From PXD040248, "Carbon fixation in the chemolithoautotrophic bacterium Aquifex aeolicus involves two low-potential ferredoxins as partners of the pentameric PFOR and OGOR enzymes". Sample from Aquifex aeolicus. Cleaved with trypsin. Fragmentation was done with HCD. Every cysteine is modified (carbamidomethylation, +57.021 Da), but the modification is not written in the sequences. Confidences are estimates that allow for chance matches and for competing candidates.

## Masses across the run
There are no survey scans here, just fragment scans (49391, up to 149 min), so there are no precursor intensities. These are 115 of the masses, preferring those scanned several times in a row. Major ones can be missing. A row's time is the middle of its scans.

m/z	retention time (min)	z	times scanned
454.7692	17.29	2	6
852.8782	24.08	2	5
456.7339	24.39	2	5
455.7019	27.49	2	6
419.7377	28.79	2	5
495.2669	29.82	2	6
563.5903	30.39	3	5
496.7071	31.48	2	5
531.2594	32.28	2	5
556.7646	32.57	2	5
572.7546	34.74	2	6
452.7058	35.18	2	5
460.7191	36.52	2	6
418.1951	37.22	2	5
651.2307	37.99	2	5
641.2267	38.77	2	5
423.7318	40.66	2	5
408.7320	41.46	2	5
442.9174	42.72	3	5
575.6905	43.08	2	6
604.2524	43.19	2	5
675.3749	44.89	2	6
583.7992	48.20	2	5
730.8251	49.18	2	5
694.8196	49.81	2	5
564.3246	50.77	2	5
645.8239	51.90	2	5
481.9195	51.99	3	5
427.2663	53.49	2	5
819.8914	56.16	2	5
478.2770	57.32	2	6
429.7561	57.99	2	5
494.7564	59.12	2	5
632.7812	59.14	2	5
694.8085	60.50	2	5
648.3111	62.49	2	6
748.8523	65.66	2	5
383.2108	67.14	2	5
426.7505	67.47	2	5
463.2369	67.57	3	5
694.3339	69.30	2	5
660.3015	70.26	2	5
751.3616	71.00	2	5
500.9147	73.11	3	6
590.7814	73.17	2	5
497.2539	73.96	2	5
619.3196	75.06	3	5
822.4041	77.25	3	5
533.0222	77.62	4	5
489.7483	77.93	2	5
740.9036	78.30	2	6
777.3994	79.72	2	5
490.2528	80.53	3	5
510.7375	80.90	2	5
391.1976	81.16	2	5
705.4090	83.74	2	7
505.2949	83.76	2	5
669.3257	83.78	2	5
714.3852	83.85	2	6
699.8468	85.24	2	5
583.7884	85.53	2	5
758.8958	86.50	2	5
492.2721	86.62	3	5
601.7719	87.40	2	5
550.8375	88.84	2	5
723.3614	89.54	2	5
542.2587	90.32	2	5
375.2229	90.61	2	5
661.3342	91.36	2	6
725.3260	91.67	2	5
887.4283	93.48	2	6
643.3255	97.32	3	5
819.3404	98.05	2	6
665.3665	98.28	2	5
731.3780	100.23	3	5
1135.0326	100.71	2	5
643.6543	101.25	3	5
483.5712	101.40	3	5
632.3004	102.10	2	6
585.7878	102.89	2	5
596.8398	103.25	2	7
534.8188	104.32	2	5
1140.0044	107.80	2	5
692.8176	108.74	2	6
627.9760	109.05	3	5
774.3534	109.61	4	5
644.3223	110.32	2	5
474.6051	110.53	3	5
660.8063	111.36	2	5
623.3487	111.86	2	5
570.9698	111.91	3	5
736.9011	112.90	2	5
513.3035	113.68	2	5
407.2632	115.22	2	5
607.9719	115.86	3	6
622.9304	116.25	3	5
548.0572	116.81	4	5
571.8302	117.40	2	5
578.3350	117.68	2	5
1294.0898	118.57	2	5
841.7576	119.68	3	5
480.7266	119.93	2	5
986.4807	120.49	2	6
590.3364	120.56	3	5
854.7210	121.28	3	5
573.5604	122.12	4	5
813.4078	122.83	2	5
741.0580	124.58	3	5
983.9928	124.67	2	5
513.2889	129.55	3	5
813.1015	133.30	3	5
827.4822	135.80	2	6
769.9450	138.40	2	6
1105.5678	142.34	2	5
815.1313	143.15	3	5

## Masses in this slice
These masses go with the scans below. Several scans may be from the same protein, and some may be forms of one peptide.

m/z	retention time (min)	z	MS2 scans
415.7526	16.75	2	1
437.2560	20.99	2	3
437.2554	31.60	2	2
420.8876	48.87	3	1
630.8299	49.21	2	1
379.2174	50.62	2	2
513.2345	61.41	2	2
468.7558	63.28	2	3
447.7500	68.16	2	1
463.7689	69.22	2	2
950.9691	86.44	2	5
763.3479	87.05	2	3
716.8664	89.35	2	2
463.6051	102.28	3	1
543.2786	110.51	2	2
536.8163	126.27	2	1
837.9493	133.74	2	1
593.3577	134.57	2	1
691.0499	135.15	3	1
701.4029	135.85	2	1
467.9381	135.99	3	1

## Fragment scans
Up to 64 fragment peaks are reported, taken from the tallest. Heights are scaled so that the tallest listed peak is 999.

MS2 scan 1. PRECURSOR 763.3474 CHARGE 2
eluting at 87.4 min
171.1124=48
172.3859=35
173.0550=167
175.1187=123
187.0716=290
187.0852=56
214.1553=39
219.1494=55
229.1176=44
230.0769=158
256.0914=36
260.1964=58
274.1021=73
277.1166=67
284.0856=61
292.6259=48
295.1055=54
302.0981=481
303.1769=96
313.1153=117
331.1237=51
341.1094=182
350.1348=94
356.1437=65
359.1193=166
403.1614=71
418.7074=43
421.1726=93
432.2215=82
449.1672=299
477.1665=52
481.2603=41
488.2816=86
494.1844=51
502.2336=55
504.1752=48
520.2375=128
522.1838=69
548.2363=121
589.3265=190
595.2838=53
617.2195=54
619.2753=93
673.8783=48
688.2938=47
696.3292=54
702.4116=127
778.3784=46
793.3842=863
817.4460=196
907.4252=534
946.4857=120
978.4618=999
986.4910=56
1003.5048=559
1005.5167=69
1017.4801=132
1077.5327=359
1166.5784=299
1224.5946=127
Fragment ions:
260.1964 y2 +LK
488.2816 y4 +NN
589.3265 y5 +T
702.4116 y6 +I
817.4460 y7 +D
946.4857 y8 +E
1003.5048 y9 +G
1166.5784 y10 +Y
173.0550 b2 +GD
230.0769 b3 +G
359.1193 b4 +E
522.1838 b5 +Y
986.4910 y9-NH3
341.1094 b4-H2O
504.1752 b5-H2O
331.1237 a4
494.1844 a5
284.0856 internal DGE-H2O
302.0981 internal DGE
350.1348 internal GEY
Candidates:
1. GDGEYGEDITNNLK selected as M+1, 99%
Protein: DNA ligase (ligA, O66880)

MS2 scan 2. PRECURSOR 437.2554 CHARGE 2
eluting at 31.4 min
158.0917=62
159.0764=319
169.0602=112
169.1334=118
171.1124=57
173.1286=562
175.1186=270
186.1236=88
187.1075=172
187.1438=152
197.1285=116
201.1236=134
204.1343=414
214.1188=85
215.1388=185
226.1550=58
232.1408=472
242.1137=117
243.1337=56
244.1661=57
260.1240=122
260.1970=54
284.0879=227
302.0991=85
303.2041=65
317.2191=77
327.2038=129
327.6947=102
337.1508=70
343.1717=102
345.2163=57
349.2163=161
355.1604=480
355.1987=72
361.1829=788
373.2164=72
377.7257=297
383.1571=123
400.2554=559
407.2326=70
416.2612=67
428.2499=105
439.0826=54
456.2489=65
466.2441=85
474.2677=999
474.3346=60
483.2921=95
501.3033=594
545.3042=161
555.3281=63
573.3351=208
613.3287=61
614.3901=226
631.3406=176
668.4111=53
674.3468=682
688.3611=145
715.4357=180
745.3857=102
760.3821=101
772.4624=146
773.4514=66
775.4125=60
Fragment ions:
204.1343 y2 +GK
303.2041 y3 +V
400.2554 y4 +P
501.3033 y5 +T
614.3901 y6 +I
715.4357 y7 +T
772.4624 y8 +G
159.0764 b2 +TG
260.1240 b3 +T
186.1236 y2-H2O
187.1075 y2-NH3
483.2921 y5-H2O
349.2163 y7-H2O++
377.7257 y8-H2O++
242.1137 b3-H2O
355.1987 b4-H2O
456.2489 b5-H2O
428.2499 precursor-H2O++
Candidates:
1. TGTITPVGK, 99%
Protein: DNA ligase (ligA, O66880)
Apparently also in the isolation window: EGDVIEGR/2 at m/z 437.72, with y1 175.1186, y2 232.1408, b3 302.0991, y3 361.1829, y4 474.2677, y5 573.3351, y6 688.3611, y7 745.3857

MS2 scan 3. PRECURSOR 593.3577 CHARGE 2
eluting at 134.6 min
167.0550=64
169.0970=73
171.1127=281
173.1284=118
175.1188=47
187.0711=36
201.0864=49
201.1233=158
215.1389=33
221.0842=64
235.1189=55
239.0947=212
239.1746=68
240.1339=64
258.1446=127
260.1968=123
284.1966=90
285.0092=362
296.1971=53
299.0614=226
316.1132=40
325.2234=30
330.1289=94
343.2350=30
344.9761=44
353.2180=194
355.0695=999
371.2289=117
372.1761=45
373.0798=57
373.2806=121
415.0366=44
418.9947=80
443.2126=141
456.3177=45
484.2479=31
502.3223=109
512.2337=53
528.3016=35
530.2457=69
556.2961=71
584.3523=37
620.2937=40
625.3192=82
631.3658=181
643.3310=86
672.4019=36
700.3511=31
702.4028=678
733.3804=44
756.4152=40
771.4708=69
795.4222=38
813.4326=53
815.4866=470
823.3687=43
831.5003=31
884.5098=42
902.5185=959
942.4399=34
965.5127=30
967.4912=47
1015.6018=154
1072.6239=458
Fragment ions:
260.1968 y2 +LK
373.2806 y3 +L
502.3223 y4 +E
631.3658 y5 +E
702.4028 y6 +A
815.4866 y7 +L
902.5185 y8 +S
1015.6018 y9 +L
1072.6239 y10 +G
171.1127 b2 +LG
284.1966 b3 +L
371.2289 b4 +S
813.4326 b8
884.5098 y8-H2O
528.3016 y10-NH3++
353.2180 b4-H2O
795.4222 b8-H2O
343.2350 a4
584.3523 precursor-H2O++
173.1284 internal LS-CO
201.0864 internal AE
201.1233 internal LS
240.1339 internal GLS-H2O
258.1446 internal GLS
330.1289 internal AEE
372.1761 internal EEL
443.2126 internal LAEE
Candidates:
1. LGLSLAEELLK, 99%
Protein: Porphobilinogen deaminase (hemC, O66621)

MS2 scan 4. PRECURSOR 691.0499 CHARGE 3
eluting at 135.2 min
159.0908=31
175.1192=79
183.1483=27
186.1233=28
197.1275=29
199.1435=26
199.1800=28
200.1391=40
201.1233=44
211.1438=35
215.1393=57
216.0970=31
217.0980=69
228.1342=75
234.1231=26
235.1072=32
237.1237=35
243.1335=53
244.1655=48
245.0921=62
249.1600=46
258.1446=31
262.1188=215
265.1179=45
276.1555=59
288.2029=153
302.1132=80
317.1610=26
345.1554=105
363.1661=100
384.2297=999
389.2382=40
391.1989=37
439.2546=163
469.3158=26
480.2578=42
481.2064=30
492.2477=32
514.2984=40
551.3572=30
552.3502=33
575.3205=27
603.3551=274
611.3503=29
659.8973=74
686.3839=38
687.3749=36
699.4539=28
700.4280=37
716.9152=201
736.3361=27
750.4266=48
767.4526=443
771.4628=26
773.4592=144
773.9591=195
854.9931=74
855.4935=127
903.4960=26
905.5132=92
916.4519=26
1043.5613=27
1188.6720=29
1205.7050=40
Fragment ions:
175.1192 y1 +R
288.2029 y2 +L
514.2984 y4 +PE
767.4526 y6 +PR
384.2297 y6++
1205.7050 y10
603.3551 y10++
659.8973 y11++ +I
716.9152 y12++ +N
773.4592 y13++ +I
854.9931 y14++ +Y
905.5132 y15++ +T
262.1188 b2 +FN
363.1661 b3 +T
750.4266 y6-NH3
1188.6720 y10-NH3
245.0921 b2-NH3
345.1554 b3-H2O
736.3361 b6-NH3
234.1231 a2
183.1483 internal IP-CO
200.1391 internal IN-CO
211.1438 internal IP
215.1393 internal EL-CO
216.0970 internal NT
228.1342 internal IN
237.1237 internal TY-CO
243.1335 internal EL
265.1179 internal TY
391.1989 internal YIN
439.2546 internal PILD
480.2578 internal PRPE
492.2477 internal NTYI
773.9591 y13++ isotope
855.4935 y14++ isotope
Candidates:
1. FNTYINIPILDPRPELR, 99%
Protein: TolC family protein (aq_1670, O67586)

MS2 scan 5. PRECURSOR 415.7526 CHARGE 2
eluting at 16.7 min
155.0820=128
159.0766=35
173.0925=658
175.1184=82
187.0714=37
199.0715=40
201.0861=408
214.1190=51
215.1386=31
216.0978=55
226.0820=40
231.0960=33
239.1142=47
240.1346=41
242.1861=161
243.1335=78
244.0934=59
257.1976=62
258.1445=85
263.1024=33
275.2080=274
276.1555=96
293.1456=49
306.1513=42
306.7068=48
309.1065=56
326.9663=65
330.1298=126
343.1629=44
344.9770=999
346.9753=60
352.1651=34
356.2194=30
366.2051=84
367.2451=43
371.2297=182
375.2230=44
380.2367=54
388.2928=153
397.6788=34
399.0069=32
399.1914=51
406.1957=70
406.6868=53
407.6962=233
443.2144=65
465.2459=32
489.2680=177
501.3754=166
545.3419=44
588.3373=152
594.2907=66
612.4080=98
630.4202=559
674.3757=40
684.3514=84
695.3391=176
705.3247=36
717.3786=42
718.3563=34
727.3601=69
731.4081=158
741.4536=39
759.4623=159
Fragment ions:
275.2080 y2 +KK
388.2928 y3 +I
501.3754 y4 +L
630.4202 y5 +E
759.4623 y6 +E
380.2367 y6++
201.0861 b2 +AE
330.1298 b3 +E
443.2144 b4 +L
257.1976 y2-H2O
612.4080 y5-H2O
306.7068 y5-H2O++
741.4536 y6-H2O
371.2297 y6-H2O++
173.0925 a2
215.1386 internal EL-CO
242.1861 internal IK
243.1335 internal EL
356.2194 internal ELI
Candidates:
1. AEELIKK, 30%
2. AEELLKK, 30%
3. AEEIIKK, 30%
The sequence fits with Ile and with Leu.
Protein: Porphobilinogen deaminase (hemC, O66621) (or a close relative)
Apparently also in the isolation window: NEVNVEK/2 at m/z 416.21, with b2 244.0934, y2 276.1555, b3 343.1629, y3 375.2230, y4 489.2680, y5 588.3373, y6 717.3786

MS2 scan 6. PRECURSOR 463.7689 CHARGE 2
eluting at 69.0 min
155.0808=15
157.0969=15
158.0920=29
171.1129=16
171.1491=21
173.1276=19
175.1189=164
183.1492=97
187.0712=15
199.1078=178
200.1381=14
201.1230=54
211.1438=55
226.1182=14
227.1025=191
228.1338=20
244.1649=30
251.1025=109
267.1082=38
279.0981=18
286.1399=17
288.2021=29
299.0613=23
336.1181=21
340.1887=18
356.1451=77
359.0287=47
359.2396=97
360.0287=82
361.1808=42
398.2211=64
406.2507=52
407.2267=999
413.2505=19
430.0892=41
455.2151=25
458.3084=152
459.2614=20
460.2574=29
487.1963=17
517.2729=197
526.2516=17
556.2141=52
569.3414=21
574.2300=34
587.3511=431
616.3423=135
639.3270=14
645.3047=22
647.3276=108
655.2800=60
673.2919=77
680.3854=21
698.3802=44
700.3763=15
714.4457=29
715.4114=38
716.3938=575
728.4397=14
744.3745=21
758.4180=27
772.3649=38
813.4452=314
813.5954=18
Fragment ions:
175.1189 y1 +R
288.2021 y2 +I
359.2396 y3 +A
458.3084 y4 +V
587.3511 y5 +E
716.3938 y6 +E
813.4452 y7 +P
407.2267 y7++
211.1438 b2 +LP
340.1887 b3 +E
158.0920 y1-NH3
569.3414 y5-H2O
698.3802 y6-H2O
398.2211 y7-H2O++
183.1492 a2
171.1129 internal VA
199.1078 internal PE-CO
227.1025 internal PE
356.1451 internal PEE
455.2151 internal PEEV
526.2516 internal PEEVA
Candidates:
1. LPEEVAIR, 99%
Protein: DNA ligase (ligA, O66880)

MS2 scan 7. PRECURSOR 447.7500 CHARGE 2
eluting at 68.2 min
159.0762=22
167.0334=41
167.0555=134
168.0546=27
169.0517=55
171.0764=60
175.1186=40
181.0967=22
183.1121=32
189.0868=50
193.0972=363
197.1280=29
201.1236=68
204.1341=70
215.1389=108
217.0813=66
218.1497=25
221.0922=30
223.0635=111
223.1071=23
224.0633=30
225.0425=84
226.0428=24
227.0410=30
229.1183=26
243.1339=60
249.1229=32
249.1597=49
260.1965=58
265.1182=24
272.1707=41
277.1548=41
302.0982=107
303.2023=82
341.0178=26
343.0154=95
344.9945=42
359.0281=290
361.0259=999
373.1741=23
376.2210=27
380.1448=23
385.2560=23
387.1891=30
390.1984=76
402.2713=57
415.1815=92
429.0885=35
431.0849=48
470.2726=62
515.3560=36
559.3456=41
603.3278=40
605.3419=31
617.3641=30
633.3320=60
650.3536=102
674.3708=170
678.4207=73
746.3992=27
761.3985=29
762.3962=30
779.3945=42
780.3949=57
Fragment ions:
204.1341 y2 +GK
303.2023 y3 +V
402.2713 y4 +V
515.3560 y5 +L
678.4207 y6 +Y
217.0813 b2 +TD
380.1448 b3 +Y
189.0868 a2
Candidates:
1. TDYLVVGK, 90%
Protein: DNA ligase (ligA, O66880)

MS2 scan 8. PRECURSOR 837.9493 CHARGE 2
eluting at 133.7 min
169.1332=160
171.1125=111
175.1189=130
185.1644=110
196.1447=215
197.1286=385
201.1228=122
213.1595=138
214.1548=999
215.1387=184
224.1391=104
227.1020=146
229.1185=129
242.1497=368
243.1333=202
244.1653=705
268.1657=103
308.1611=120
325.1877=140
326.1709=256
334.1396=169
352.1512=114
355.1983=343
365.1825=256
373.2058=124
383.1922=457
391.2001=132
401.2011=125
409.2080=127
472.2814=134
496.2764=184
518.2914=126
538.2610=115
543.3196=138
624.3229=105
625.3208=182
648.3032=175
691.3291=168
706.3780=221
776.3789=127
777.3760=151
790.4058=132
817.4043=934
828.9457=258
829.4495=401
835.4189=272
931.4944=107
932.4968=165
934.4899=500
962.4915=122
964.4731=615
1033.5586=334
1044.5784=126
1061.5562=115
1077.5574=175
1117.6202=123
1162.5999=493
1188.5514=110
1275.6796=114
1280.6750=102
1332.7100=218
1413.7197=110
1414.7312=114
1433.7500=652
Fragment ions:
244.1653 y2 +PK
373.2058 y3 +E
472.2814 y4 +V
543.3196 y5 +A
706.3780 y6 +Y
835.4189 y7 +E
934.4899 y8 +V
1033.5586 y9 +V
1162.5999 y10 +E
1275.6796 y11 +L
1332.7100 y12 +G
1433.7500 y13 +T
242.1497 b2 +QI
355.1983 y3-H2O
817.4043 y7-H2O
409.2080 y7-H2O++
224.1391 b2-H2O
325.1877 b3-H2O
326.1709 b3-NH3
383.1922 b4-NH3
496.2764 b5-NH3
625.3208 b6-NH3
1413.7197 b13-H2O
214.1548 a2
828.9457 precursor-H2O++
171.1125 internal GL
197.1286 internal IT-H2O
201.1228 internal EV-CO
215.1387 internal IT
227.1020 internal EP
229.1185 internal EV
243.1333 internal LE
401.2011 internal TGLE
829.4495 precursor-H2O++ isotope
1414.7312 b13-H2O isotope
Candidates:
1. QITGLEVVEYAVEPK, 99%
Protein: DNA ligase (ligA, O66880)

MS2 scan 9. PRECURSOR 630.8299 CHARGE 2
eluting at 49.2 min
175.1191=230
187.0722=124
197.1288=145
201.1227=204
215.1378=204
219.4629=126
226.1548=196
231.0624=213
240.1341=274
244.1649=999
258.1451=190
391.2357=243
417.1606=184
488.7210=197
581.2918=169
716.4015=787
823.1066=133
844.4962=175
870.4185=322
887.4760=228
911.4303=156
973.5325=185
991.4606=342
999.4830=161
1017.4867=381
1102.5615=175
Fragment ions:
244.1649 y2 +PK
391.2357 y3 +F
716.4015 y6 +PVE
844.4962 y7 +K
973.5325 y8 +E
417.1606 b4
870.4185 b8
1017.4867 b9 +F
226.1548 y2-H2O
999.4830 b9-H2O
187.0722 internal GE
197.1288 internal PV
240.1341 internal EK-H2O
258.1451 internal EK
Candidates:
1. TGEEKPVEFPK, 99%
Protein: DNA ligase (ligA, O66880)

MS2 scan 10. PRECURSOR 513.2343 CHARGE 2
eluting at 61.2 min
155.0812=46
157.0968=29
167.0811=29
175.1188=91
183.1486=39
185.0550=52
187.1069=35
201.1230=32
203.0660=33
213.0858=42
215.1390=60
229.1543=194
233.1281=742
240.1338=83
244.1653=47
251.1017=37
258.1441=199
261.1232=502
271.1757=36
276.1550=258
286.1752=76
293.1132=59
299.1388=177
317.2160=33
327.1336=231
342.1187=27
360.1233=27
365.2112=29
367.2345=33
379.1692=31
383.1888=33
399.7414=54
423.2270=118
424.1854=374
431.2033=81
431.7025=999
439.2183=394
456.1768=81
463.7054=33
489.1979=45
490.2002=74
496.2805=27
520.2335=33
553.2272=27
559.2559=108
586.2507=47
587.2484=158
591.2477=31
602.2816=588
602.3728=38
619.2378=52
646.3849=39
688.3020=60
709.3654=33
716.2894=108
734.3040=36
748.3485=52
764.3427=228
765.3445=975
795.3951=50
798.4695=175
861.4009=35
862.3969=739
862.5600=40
Fragment ions: no assignments
Candidates: unknown

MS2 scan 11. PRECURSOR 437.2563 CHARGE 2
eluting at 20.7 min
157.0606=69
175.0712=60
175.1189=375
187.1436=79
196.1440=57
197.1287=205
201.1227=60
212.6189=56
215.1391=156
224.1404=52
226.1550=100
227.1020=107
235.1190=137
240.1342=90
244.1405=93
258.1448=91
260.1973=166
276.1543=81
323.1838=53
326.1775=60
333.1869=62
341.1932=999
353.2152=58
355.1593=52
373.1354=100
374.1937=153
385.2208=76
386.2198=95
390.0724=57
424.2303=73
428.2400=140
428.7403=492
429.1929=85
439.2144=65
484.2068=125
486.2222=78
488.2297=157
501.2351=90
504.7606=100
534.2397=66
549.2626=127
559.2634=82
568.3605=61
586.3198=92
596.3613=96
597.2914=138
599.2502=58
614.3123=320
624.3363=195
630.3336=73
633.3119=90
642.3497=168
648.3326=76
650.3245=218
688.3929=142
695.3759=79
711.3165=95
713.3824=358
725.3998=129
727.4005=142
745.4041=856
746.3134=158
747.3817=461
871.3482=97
Fragment ions:
260.1973 y2 +LK
688.3929 y6
745.4041 y7 +G
501.2351 b5
614.3123 b6 +I
727.4005 b7 +L
355.1593 b4-NH3
484.2068 b5-NH3
597.2914 b6-NH3
586.3198 a6
428.7403 precursor-NH3++
373.1354 internal GGEE
Candidates:
1. KGGEEILK, 95%
Protein: Porphobilinogen deaminase (hemC, O66621)

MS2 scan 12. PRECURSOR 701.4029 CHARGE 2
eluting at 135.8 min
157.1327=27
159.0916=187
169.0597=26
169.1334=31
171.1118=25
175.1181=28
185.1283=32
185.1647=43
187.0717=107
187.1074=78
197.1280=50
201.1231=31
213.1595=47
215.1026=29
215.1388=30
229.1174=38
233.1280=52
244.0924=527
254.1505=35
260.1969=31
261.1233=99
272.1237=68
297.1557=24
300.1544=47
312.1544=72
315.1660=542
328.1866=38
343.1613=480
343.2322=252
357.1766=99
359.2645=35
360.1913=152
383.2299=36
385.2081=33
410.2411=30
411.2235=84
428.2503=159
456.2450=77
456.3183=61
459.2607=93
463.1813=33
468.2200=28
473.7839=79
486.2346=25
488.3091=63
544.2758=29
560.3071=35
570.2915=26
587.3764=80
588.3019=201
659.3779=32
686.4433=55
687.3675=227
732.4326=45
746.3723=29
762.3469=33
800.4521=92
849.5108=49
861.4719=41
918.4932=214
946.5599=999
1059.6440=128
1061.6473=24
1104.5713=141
Fragment ions:
260.1969 y2 +LK
359.2645 y3 +V
488.3091 y4 +E
587.3764 y5 +V
686.4433 y6 +V
849.5108 y7 +Y
946.5599 y8 +P
473.7839 y8++
1059.6440 y9 +I
244.0924 b3 +AGD
343.1613 b4 +V
456.2450 b5 +I
315.1660 a4
428.2503 a5
272.1237 internal GDV
328.1866 internal DVI
360.1913 internal PYV
385.2081 internal GDVI
459.2607 internal PYVV
588.3019 internal PYVVE
687.3675 internal PYVVEV
Candidates:
1. AGDVIPYVVEVLK, 99%
Protein: DNA ligase (ligA, O66880)

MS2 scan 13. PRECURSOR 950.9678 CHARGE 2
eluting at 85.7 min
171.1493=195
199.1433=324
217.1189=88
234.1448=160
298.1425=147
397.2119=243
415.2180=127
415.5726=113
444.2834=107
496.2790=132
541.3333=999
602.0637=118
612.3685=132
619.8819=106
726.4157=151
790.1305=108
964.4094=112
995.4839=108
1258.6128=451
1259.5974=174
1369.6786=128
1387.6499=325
Fragment ions: no assignments
Candidates: not identified

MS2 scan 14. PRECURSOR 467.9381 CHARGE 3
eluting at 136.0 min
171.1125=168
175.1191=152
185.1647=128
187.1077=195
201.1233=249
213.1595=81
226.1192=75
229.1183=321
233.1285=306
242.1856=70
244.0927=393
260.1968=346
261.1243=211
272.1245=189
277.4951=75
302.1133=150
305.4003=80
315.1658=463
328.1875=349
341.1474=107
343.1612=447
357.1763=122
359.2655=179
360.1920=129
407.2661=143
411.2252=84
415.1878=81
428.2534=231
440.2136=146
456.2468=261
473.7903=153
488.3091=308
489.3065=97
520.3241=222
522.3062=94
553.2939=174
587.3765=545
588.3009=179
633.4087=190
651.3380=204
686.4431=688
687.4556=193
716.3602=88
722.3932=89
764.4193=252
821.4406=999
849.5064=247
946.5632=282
Same neutral mass as scan 12, in a different charge state and at about the same time. Recurring here: that scan's y2, y3, y4, y5, y6, y7, y8 and y8++.
Fragment ions:
260.1968 y2 +LK
359.2655 y3 +V
488.3091 y4 +E
587.3765 y5 +V
686.4431 y6 +V
849.5064 y7 +Y
946.5632 y8 +P
473.7903 y8++
244.0927 b3 +AGD
343.1612 b4 +V
456.2468 b5 +I
553.2939 b6 +P
716.3602 b7 +Y
242.1856 y2-H2O
315.1658 a4
428.2534 a5
272.1245 internal GDV
328.1875 internal DVI
360.1920 internal PYV
588.3009 internal PYVVE
Candidates:
1. AGDVIPYVVEVLK, 99%
Protein: DNA ligase (ligA, O66880)

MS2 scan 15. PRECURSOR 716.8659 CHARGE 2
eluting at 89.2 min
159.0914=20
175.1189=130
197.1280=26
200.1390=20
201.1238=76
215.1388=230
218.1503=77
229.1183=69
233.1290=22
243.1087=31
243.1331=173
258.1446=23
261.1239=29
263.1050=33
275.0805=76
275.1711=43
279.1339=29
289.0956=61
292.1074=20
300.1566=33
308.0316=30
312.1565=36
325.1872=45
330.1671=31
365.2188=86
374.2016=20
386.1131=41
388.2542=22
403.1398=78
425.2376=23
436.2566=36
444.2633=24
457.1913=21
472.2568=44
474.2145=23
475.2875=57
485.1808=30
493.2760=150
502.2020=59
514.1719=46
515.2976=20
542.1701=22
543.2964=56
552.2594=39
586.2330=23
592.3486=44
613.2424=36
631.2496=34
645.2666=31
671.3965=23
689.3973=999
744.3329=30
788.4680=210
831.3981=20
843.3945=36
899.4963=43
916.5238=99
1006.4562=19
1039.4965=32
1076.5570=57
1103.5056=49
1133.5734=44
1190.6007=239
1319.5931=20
Fragment ions:
218.1503 y2 +AK
365.2188 y3 +F
436.2566 y4 +A
493.2760 y5 +G
592.3486 y6 +V
689.3973 y7 +P
788.4680 y8 +V
916.5238 y9 +Q
1076.5570 y10 +C
1133.5734 y11 +G
1190.6007 y12 +G
243.1331 b2 +LE
300.1566 b3 +G
645.2666 b6 +GCQ
744.3329 b7 +V
200.1390 y2-H2O
201.1238 y2-NH3
899.4963 y9-NH3
215.1388 a2
197.1280 internal VP
275.0805 internal GGC
289.0956 internal CQ
325.1872 internal QVP
403.1398 internal GGCQ
472.2568 internal PVGAF
543.2964 internal PVGAFA
Candidates:
1. LEGGCQVPVGAFAK, 99%
Protein: Porphobilinogen deaminase (hemC, O66621)

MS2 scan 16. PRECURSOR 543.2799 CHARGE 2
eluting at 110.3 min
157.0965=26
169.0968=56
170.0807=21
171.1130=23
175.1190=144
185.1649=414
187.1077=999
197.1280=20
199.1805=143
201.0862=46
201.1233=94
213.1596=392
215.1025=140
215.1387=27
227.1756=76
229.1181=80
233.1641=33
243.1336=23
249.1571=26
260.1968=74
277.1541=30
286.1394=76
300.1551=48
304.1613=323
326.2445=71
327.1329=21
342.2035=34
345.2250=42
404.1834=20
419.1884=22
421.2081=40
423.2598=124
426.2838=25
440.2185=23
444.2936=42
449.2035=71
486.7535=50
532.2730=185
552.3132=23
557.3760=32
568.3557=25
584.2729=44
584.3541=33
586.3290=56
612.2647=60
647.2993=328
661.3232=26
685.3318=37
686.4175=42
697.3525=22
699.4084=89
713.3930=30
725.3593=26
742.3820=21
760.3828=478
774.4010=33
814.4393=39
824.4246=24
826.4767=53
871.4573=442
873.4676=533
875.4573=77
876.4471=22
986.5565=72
Fragment ions:
260.1968 y2 +LK
423.2598 y3 +Y
586.3290 y4 +Y
699.4084 y5 +L
814.4393 y6 +D
871.4573 y7 +G
215.1025 b2 +DV
187.1077 a2
286.1394 internal GDL
440.2185 internal LYY
449.2035 internal GDLY
Candidates:
1. DVGDLYYLK, 99%
Protein: DNA ligase (ligA, O66880)
Apparently also in the isolation window: VLIIDIDER/2 at m/z 543.31, with y1 175.1190, b2 213.1596, y2 304.1613, b3 326.2445, y3 419.1884, y4 532.2730, y5 647.2993, y6 760.3828, y7 873.4676, y8 986.5565

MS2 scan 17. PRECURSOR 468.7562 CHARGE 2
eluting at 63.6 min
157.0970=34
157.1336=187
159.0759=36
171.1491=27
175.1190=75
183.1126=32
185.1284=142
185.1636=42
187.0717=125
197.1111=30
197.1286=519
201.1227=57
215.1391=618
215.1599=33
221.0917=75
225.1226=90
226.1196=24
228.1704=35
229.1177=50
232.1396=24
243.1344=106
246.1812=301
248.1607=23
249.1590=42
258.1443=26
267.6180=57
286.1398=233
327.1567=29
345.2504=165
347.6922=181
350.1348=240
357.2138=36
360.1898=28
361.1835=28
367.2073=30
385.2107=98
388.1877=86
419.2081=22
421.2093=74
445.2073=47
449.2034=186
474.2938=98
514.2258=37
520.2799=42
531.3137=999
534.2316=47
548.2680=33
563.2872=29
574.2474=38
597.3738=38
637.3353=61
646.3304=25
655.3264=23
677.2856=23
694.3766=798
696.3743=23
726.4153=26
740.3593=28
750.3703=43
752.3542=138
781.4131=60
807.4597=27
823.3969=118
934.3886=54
Fragment ions:
246.1812 y2 +VK
345.2504 y3 +V
474.2938 y4 +E
531.3137 y5 +G
694.3766 y6 +Y
347.6922 y6++
807.4597 y7 +L
243.1344 b2 +EL
228.1704 y2-H2O
225.1226 b2-H2O
388.1877 b3-H2O
445.2073 b4-H2O
574.2474 b5-H2O
215.1391 a2
159.0759 internal GE-CO
187.0717 internal GE
201.1227 internal EV-CO
221.0917 internal YG
229.1177 internal EV
286.1398 internal GEV
350.1348 internal YGE
385.2107 internal GEVV
449.2034 internal YGEV
Candidates:
1. ELYGEVVK, 99%
Protein: Cytochrome oxidase d subunit II (cydB, O67371)

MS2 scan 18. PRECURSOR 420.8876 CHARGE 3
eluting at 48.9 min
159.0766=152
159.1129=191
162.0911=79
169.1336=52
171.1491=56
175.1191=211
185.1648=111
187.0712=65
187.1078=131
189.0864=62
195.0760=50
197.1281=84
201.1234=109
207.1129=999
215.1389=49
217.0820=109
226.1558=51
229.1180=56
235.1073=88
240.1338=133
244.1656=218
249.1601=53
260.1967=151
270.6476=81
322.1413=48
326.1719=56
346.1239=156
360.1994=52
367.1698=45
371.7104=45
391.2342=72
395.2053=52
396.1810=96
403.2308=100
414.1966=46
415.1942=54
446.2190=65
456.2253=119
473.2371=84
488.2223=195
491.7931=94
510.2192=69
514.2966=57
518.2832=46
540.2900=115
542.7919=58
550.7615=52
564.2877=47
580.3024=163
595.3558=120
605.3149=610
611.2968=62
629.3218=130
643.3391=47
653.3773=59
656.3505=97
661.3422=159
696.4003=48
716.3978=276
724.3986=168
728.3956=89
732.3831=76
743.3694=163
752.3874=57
Same neutral mass as scan 9, at another charge and at about the same time. The peaks in common include scan 9's y2, y3 and y6.
Fragment ions:
244.1656 y2 +PK
391.2342 y3 +F
716.3978 y6 +PVE
580.3024 y10++
159.0766 b2 +TG
226.1558 y2-H2O
542.7919 y9-H2O++
Candidates:
1. TGEEKPVEFPK, 90%
Protein: DNA ligase (ligA, O66880)

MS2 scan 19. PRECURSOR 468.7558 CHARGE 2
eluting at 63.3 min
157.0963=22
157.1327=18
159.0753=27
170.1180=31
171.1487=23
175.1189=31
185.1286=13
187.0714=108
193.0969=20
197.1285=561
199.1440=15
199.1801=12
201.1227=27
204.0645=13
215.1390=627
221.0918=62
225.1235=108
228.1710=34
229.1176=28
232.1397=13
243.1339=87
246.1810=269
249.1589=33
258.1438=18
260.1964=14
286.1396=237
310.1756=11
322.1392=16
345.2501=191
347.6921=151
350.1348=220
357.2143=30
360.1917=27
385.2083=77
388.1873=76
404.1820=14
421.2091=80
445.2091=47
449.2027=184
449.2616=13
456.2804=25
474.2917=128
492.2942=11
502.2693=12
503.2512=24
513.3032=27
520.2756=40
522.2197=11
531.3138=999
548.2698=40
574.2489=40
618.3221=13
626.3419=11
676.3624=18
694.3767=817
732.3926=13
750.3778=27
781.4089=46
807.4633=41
The same precursor as scan 17 and at about the same time. Shared peaks include that scan's b2, y2, y3, y4, y5, y6, y6++ and y7.
Fragment ions:
246.1810 y2 +VK
345.2501 y3 +V
474.2917 y4 +E
531.3138 y5 +G
694.3767 y6 +Y
347.6921 y6++
807.4633 y7 +L
243.1339 b2 +EL
228.1710 y2-H2O
456.2804 y4-H2O
513.3032 y5-H2O
676.3624 y6-H2O
225.1235 b2-H2O
388.1873 b3-H2O
445.2091 b4-H2O
574.2489 b5-H2O
215.1390 a2
159.0753 internal GE-CO
171.1487 internal VV-CO
187.0714 internal GE
193.0969 internal YG-CO
199.1440 internal VV
201.1227 internal EV-CO
221.0918 internal YG
229.1176 internal EV
286.1396 internal GEV
350.1348 internal YGE
385.2083 internal GEVV
449.2027 internal YGEV
Candidates:
1. ELYGEVVK, 99%
Protein: Cytochrome oxidase d subunit II (cydB, O67371)

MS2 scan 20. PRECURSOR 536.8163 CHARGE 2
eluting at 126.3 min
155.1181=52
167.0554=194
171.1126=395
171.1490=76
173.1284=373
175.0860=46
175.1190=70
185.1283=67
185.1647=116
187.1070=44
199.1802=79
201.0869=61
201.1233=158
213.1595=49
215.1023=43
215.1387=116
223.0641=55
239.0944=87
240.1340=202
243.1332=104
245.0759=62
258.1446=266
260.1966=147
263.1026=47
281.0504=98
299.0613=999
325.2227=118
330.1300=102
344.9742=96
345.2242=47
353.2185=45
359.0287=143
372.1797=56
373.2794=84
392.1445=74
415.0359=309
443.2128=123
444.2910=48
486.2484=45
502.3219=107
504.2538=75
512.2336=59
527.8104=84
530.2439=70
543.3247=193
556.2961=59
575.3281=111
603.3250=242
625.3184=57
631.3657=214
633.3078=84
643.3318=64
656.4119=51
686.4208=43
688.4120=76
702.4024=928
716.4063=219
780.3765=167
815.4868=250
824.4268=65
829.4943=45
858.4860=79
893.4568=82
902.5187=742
Compared with scan 3, the neutral mass is about 113.08 Da lighter. Shared peaks include scan 3's y2, y3, y4, y5, y6, y7 and y8. Shifted by that mass: that scan's b3 to 171.1126 (b2 here), b4 to 258.1446 (b3 here).
Fragment ions:
260.1966 y2 +LK
373.2794 y3 +L
502.3219 y4 +E
631.3657 y5 +E
702.4024 y6 +A
815.4868 y7 +L
902.5187 y8 +S
171.1126 b2 +GL
258.1446 b3 +S
240.1340 b3-H2O
353.2185 b4-H2O
527.8104 precursor-H2O++
330.1300 internal AEE
443.2128 internal LAEE
Candidates:
1. GLSLAEELLK, 99%
Protein: Porphobilinogen deaminase (hemC, O66621)

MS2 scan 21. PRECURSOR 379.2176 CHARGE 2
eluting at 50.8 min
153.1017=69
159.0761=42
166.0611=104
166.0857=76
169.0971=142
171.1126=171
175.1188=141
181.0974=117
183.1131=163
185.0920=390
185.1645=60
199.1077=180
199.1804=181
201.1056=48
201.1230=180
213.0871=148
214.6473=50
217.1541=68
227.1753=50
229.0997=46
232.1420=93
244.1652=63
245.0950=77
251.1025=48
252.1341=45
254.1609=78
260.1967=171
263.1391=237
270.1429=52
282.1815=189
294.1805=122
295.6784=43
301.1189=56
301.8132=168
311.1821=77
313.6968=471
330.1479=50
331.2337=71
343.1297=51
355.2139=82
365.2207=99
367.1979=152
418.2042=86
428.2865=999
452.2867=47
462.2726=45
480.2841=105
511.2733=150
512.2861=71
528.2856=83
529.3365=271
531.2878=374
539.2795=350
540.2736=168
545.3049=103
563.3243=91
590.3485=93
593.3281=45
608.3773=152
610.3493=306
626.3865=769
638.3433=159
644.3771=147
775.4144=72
Fragment ions:
260.1967 y2 +LK
331.2337 y3 +A
428.2865 y4 +P
214.6473 y4++
529.3365 y5 +T
626.3865 y6 +P
313.6968 y6++
229.0997 b2 +MP
330.1479 b3 +T
608.3773 y6-H2O
201.1056 a2
252.1341 internal TPA-H2O
270.1429 internal TPA
282.1815 internal PAL
367.1979 internal PTPA
480.2841 internal PTPAL
Candidates:
1. MPTPALK, 98%
Protein: Cytochrome oxidase d subunit II (cydB, O67371)

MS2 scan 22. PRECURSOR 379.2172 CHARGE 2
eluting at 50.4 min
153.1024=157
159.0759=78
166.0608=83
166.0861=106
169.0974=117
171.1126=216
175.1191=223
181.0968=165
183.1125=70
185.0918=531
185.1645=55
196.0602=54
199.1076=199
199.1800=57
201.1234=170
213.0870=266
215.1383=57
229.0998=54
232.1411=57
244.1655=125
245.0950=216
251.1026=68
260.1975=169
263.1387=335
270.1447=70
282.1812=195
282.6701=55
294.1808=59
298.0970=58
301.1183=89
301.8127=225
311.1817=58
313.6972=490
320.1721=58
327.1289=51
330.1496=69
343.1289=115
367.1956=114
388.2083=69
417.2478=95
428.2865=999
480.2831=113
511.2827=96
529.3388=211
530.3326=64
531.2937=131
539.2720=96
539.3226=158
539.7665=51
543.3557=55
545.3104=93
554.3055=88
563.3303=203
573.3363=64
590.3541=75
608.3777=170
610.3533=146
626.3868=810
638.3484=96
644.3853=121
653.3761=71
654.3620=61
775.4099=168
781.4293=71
Same precursor as scan 21 and at about the same time. Shared peaks include that scan's b2, b3, y2, y4, y5, y6 and y6++.
Fragment ions:
260.1975 y2 +LK
428.2865 y4 +PA
529.3388 y5 +T
626.3868 y6 +P
313.6972 y6++
229.0998 b2 +MP
330.1496 b3 +T
608.3777 y6-H2O
270.1447 internal TPA
282.1812 internal PAL
367.1956 internal PTPA
480.2831 internal PTPAL
Candidates:
1. MPTPALK, 90%
Protein: Cytochrome oxidase d subunit II (cydB, O67371)

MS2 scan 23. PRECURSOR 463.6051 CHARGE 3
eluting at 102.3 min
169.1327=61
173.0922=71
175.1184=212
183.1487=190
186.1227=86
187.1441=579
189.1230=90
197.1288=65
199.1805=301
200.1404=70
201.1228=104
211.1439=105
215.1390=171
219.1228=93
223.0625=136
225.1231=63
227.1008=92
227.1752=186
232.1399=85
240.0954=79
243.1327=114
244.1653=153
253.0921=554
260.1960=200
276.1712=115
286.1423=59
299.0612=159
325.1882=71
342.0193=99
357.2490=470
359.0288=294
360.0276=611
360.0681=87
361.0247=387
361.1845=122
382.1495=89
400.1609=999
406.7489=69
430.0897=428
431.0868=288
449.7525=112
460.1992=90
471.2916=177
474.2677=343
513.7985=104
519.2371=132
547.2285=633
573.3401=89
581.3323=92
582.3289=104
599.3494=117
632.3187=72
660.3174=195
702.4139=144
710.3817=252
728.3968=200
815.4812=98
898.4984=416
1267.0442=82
Fragment ions:
175.1184 y1 +R
232.1399 y2 +G
361.1845 y3 +E
474.2677 y4 +L
573.3401 y5 +V
898.4984 y8 +PEV
449.7525 y8++
513.7985 y9++ +K
215.1390 b2 +TL
197.1288 b2-H2O
187.1441 a2
Candidates:
1. TLFKPEVVLEGR selected as M+1, 99%
Protein: TolC family protein (aq_1670, O67586)

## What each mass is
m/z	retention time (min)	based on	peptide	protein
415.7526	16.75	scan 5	AEELIKK (I or L uncertain)	hemC (or a close relative)
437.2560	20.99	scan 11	KGGEEILK	hemC
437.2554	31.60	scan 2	TGTITPVGK	ligA
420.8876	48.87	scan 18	TGEEKPVEFPK	ligA
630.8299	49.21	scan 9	TGEEKPVEFPK	ligA
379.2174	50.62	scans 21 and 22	MPTPALK	cydB
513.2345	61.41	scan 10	no label	-
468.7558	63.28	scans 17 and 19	ELYGEVVK	cydB
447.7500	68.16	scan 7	TDYLVVGK	ligA
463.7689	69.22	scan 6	LPEEVAIR	ligA
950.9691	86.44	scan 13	no label	-
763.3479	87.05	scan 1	GDGEYGEDITNNLK selected as M+1	ligA
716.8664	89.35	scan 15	LEGGCQVPVGAFAK	hemC
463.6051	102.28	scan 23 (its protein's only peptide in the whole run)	TLFKPEVVLEGR selected as M+1	TolC family protein (O67586) (rests on one peptide)
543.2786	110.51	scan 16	DVGDLYYLK	ligA
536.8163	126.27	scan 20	GLSLAEELLK	hemC
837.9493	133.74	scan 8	QITGLEVVEYAVEPK	ligA
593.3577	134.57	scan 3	LGLSLAEELLK	hemC
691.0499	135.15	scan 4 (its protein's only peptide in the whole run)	FNTYINIPILDPRPELR	TolC family protein (O67586) (rests on one peptide)
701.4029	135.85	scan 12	AGDVIPYVVEVLK	ligA
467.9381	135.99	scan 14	AGDVIPYVVEVLK	ligA

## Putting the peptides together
- Scans 1, 2, 6, 7, 8, 9, 12, 14, 16 and 18: 8 peptides of DNA ligase (ligA, O66880). These scans cover residues 128-142, 164-177, 364-372, 410-422, 426-436, 448-455, 499-507 and 662-669 of its 720 residues.
- Scans 3, 5, 11, 15 and 20: 5 peptides of Porphobilinogen deaminase (hemC, O66621). These scans cover residues 232-245 and 280-298 of its 304 residues. 1 of the peptides could also come from a close relative.
- Scans 4 and 23: 2 peptides of TolC family protein (aq_1670, O67586). These scans cover residues 244-255 and 269-285 of its 402 residues.
- Scans 17, 19, 21 and 22: 2 peptides of Cytochrome oxidase d subunit II (cydB, O67371). These scans cover residues 107-113 and 150-157 of its 366 residues.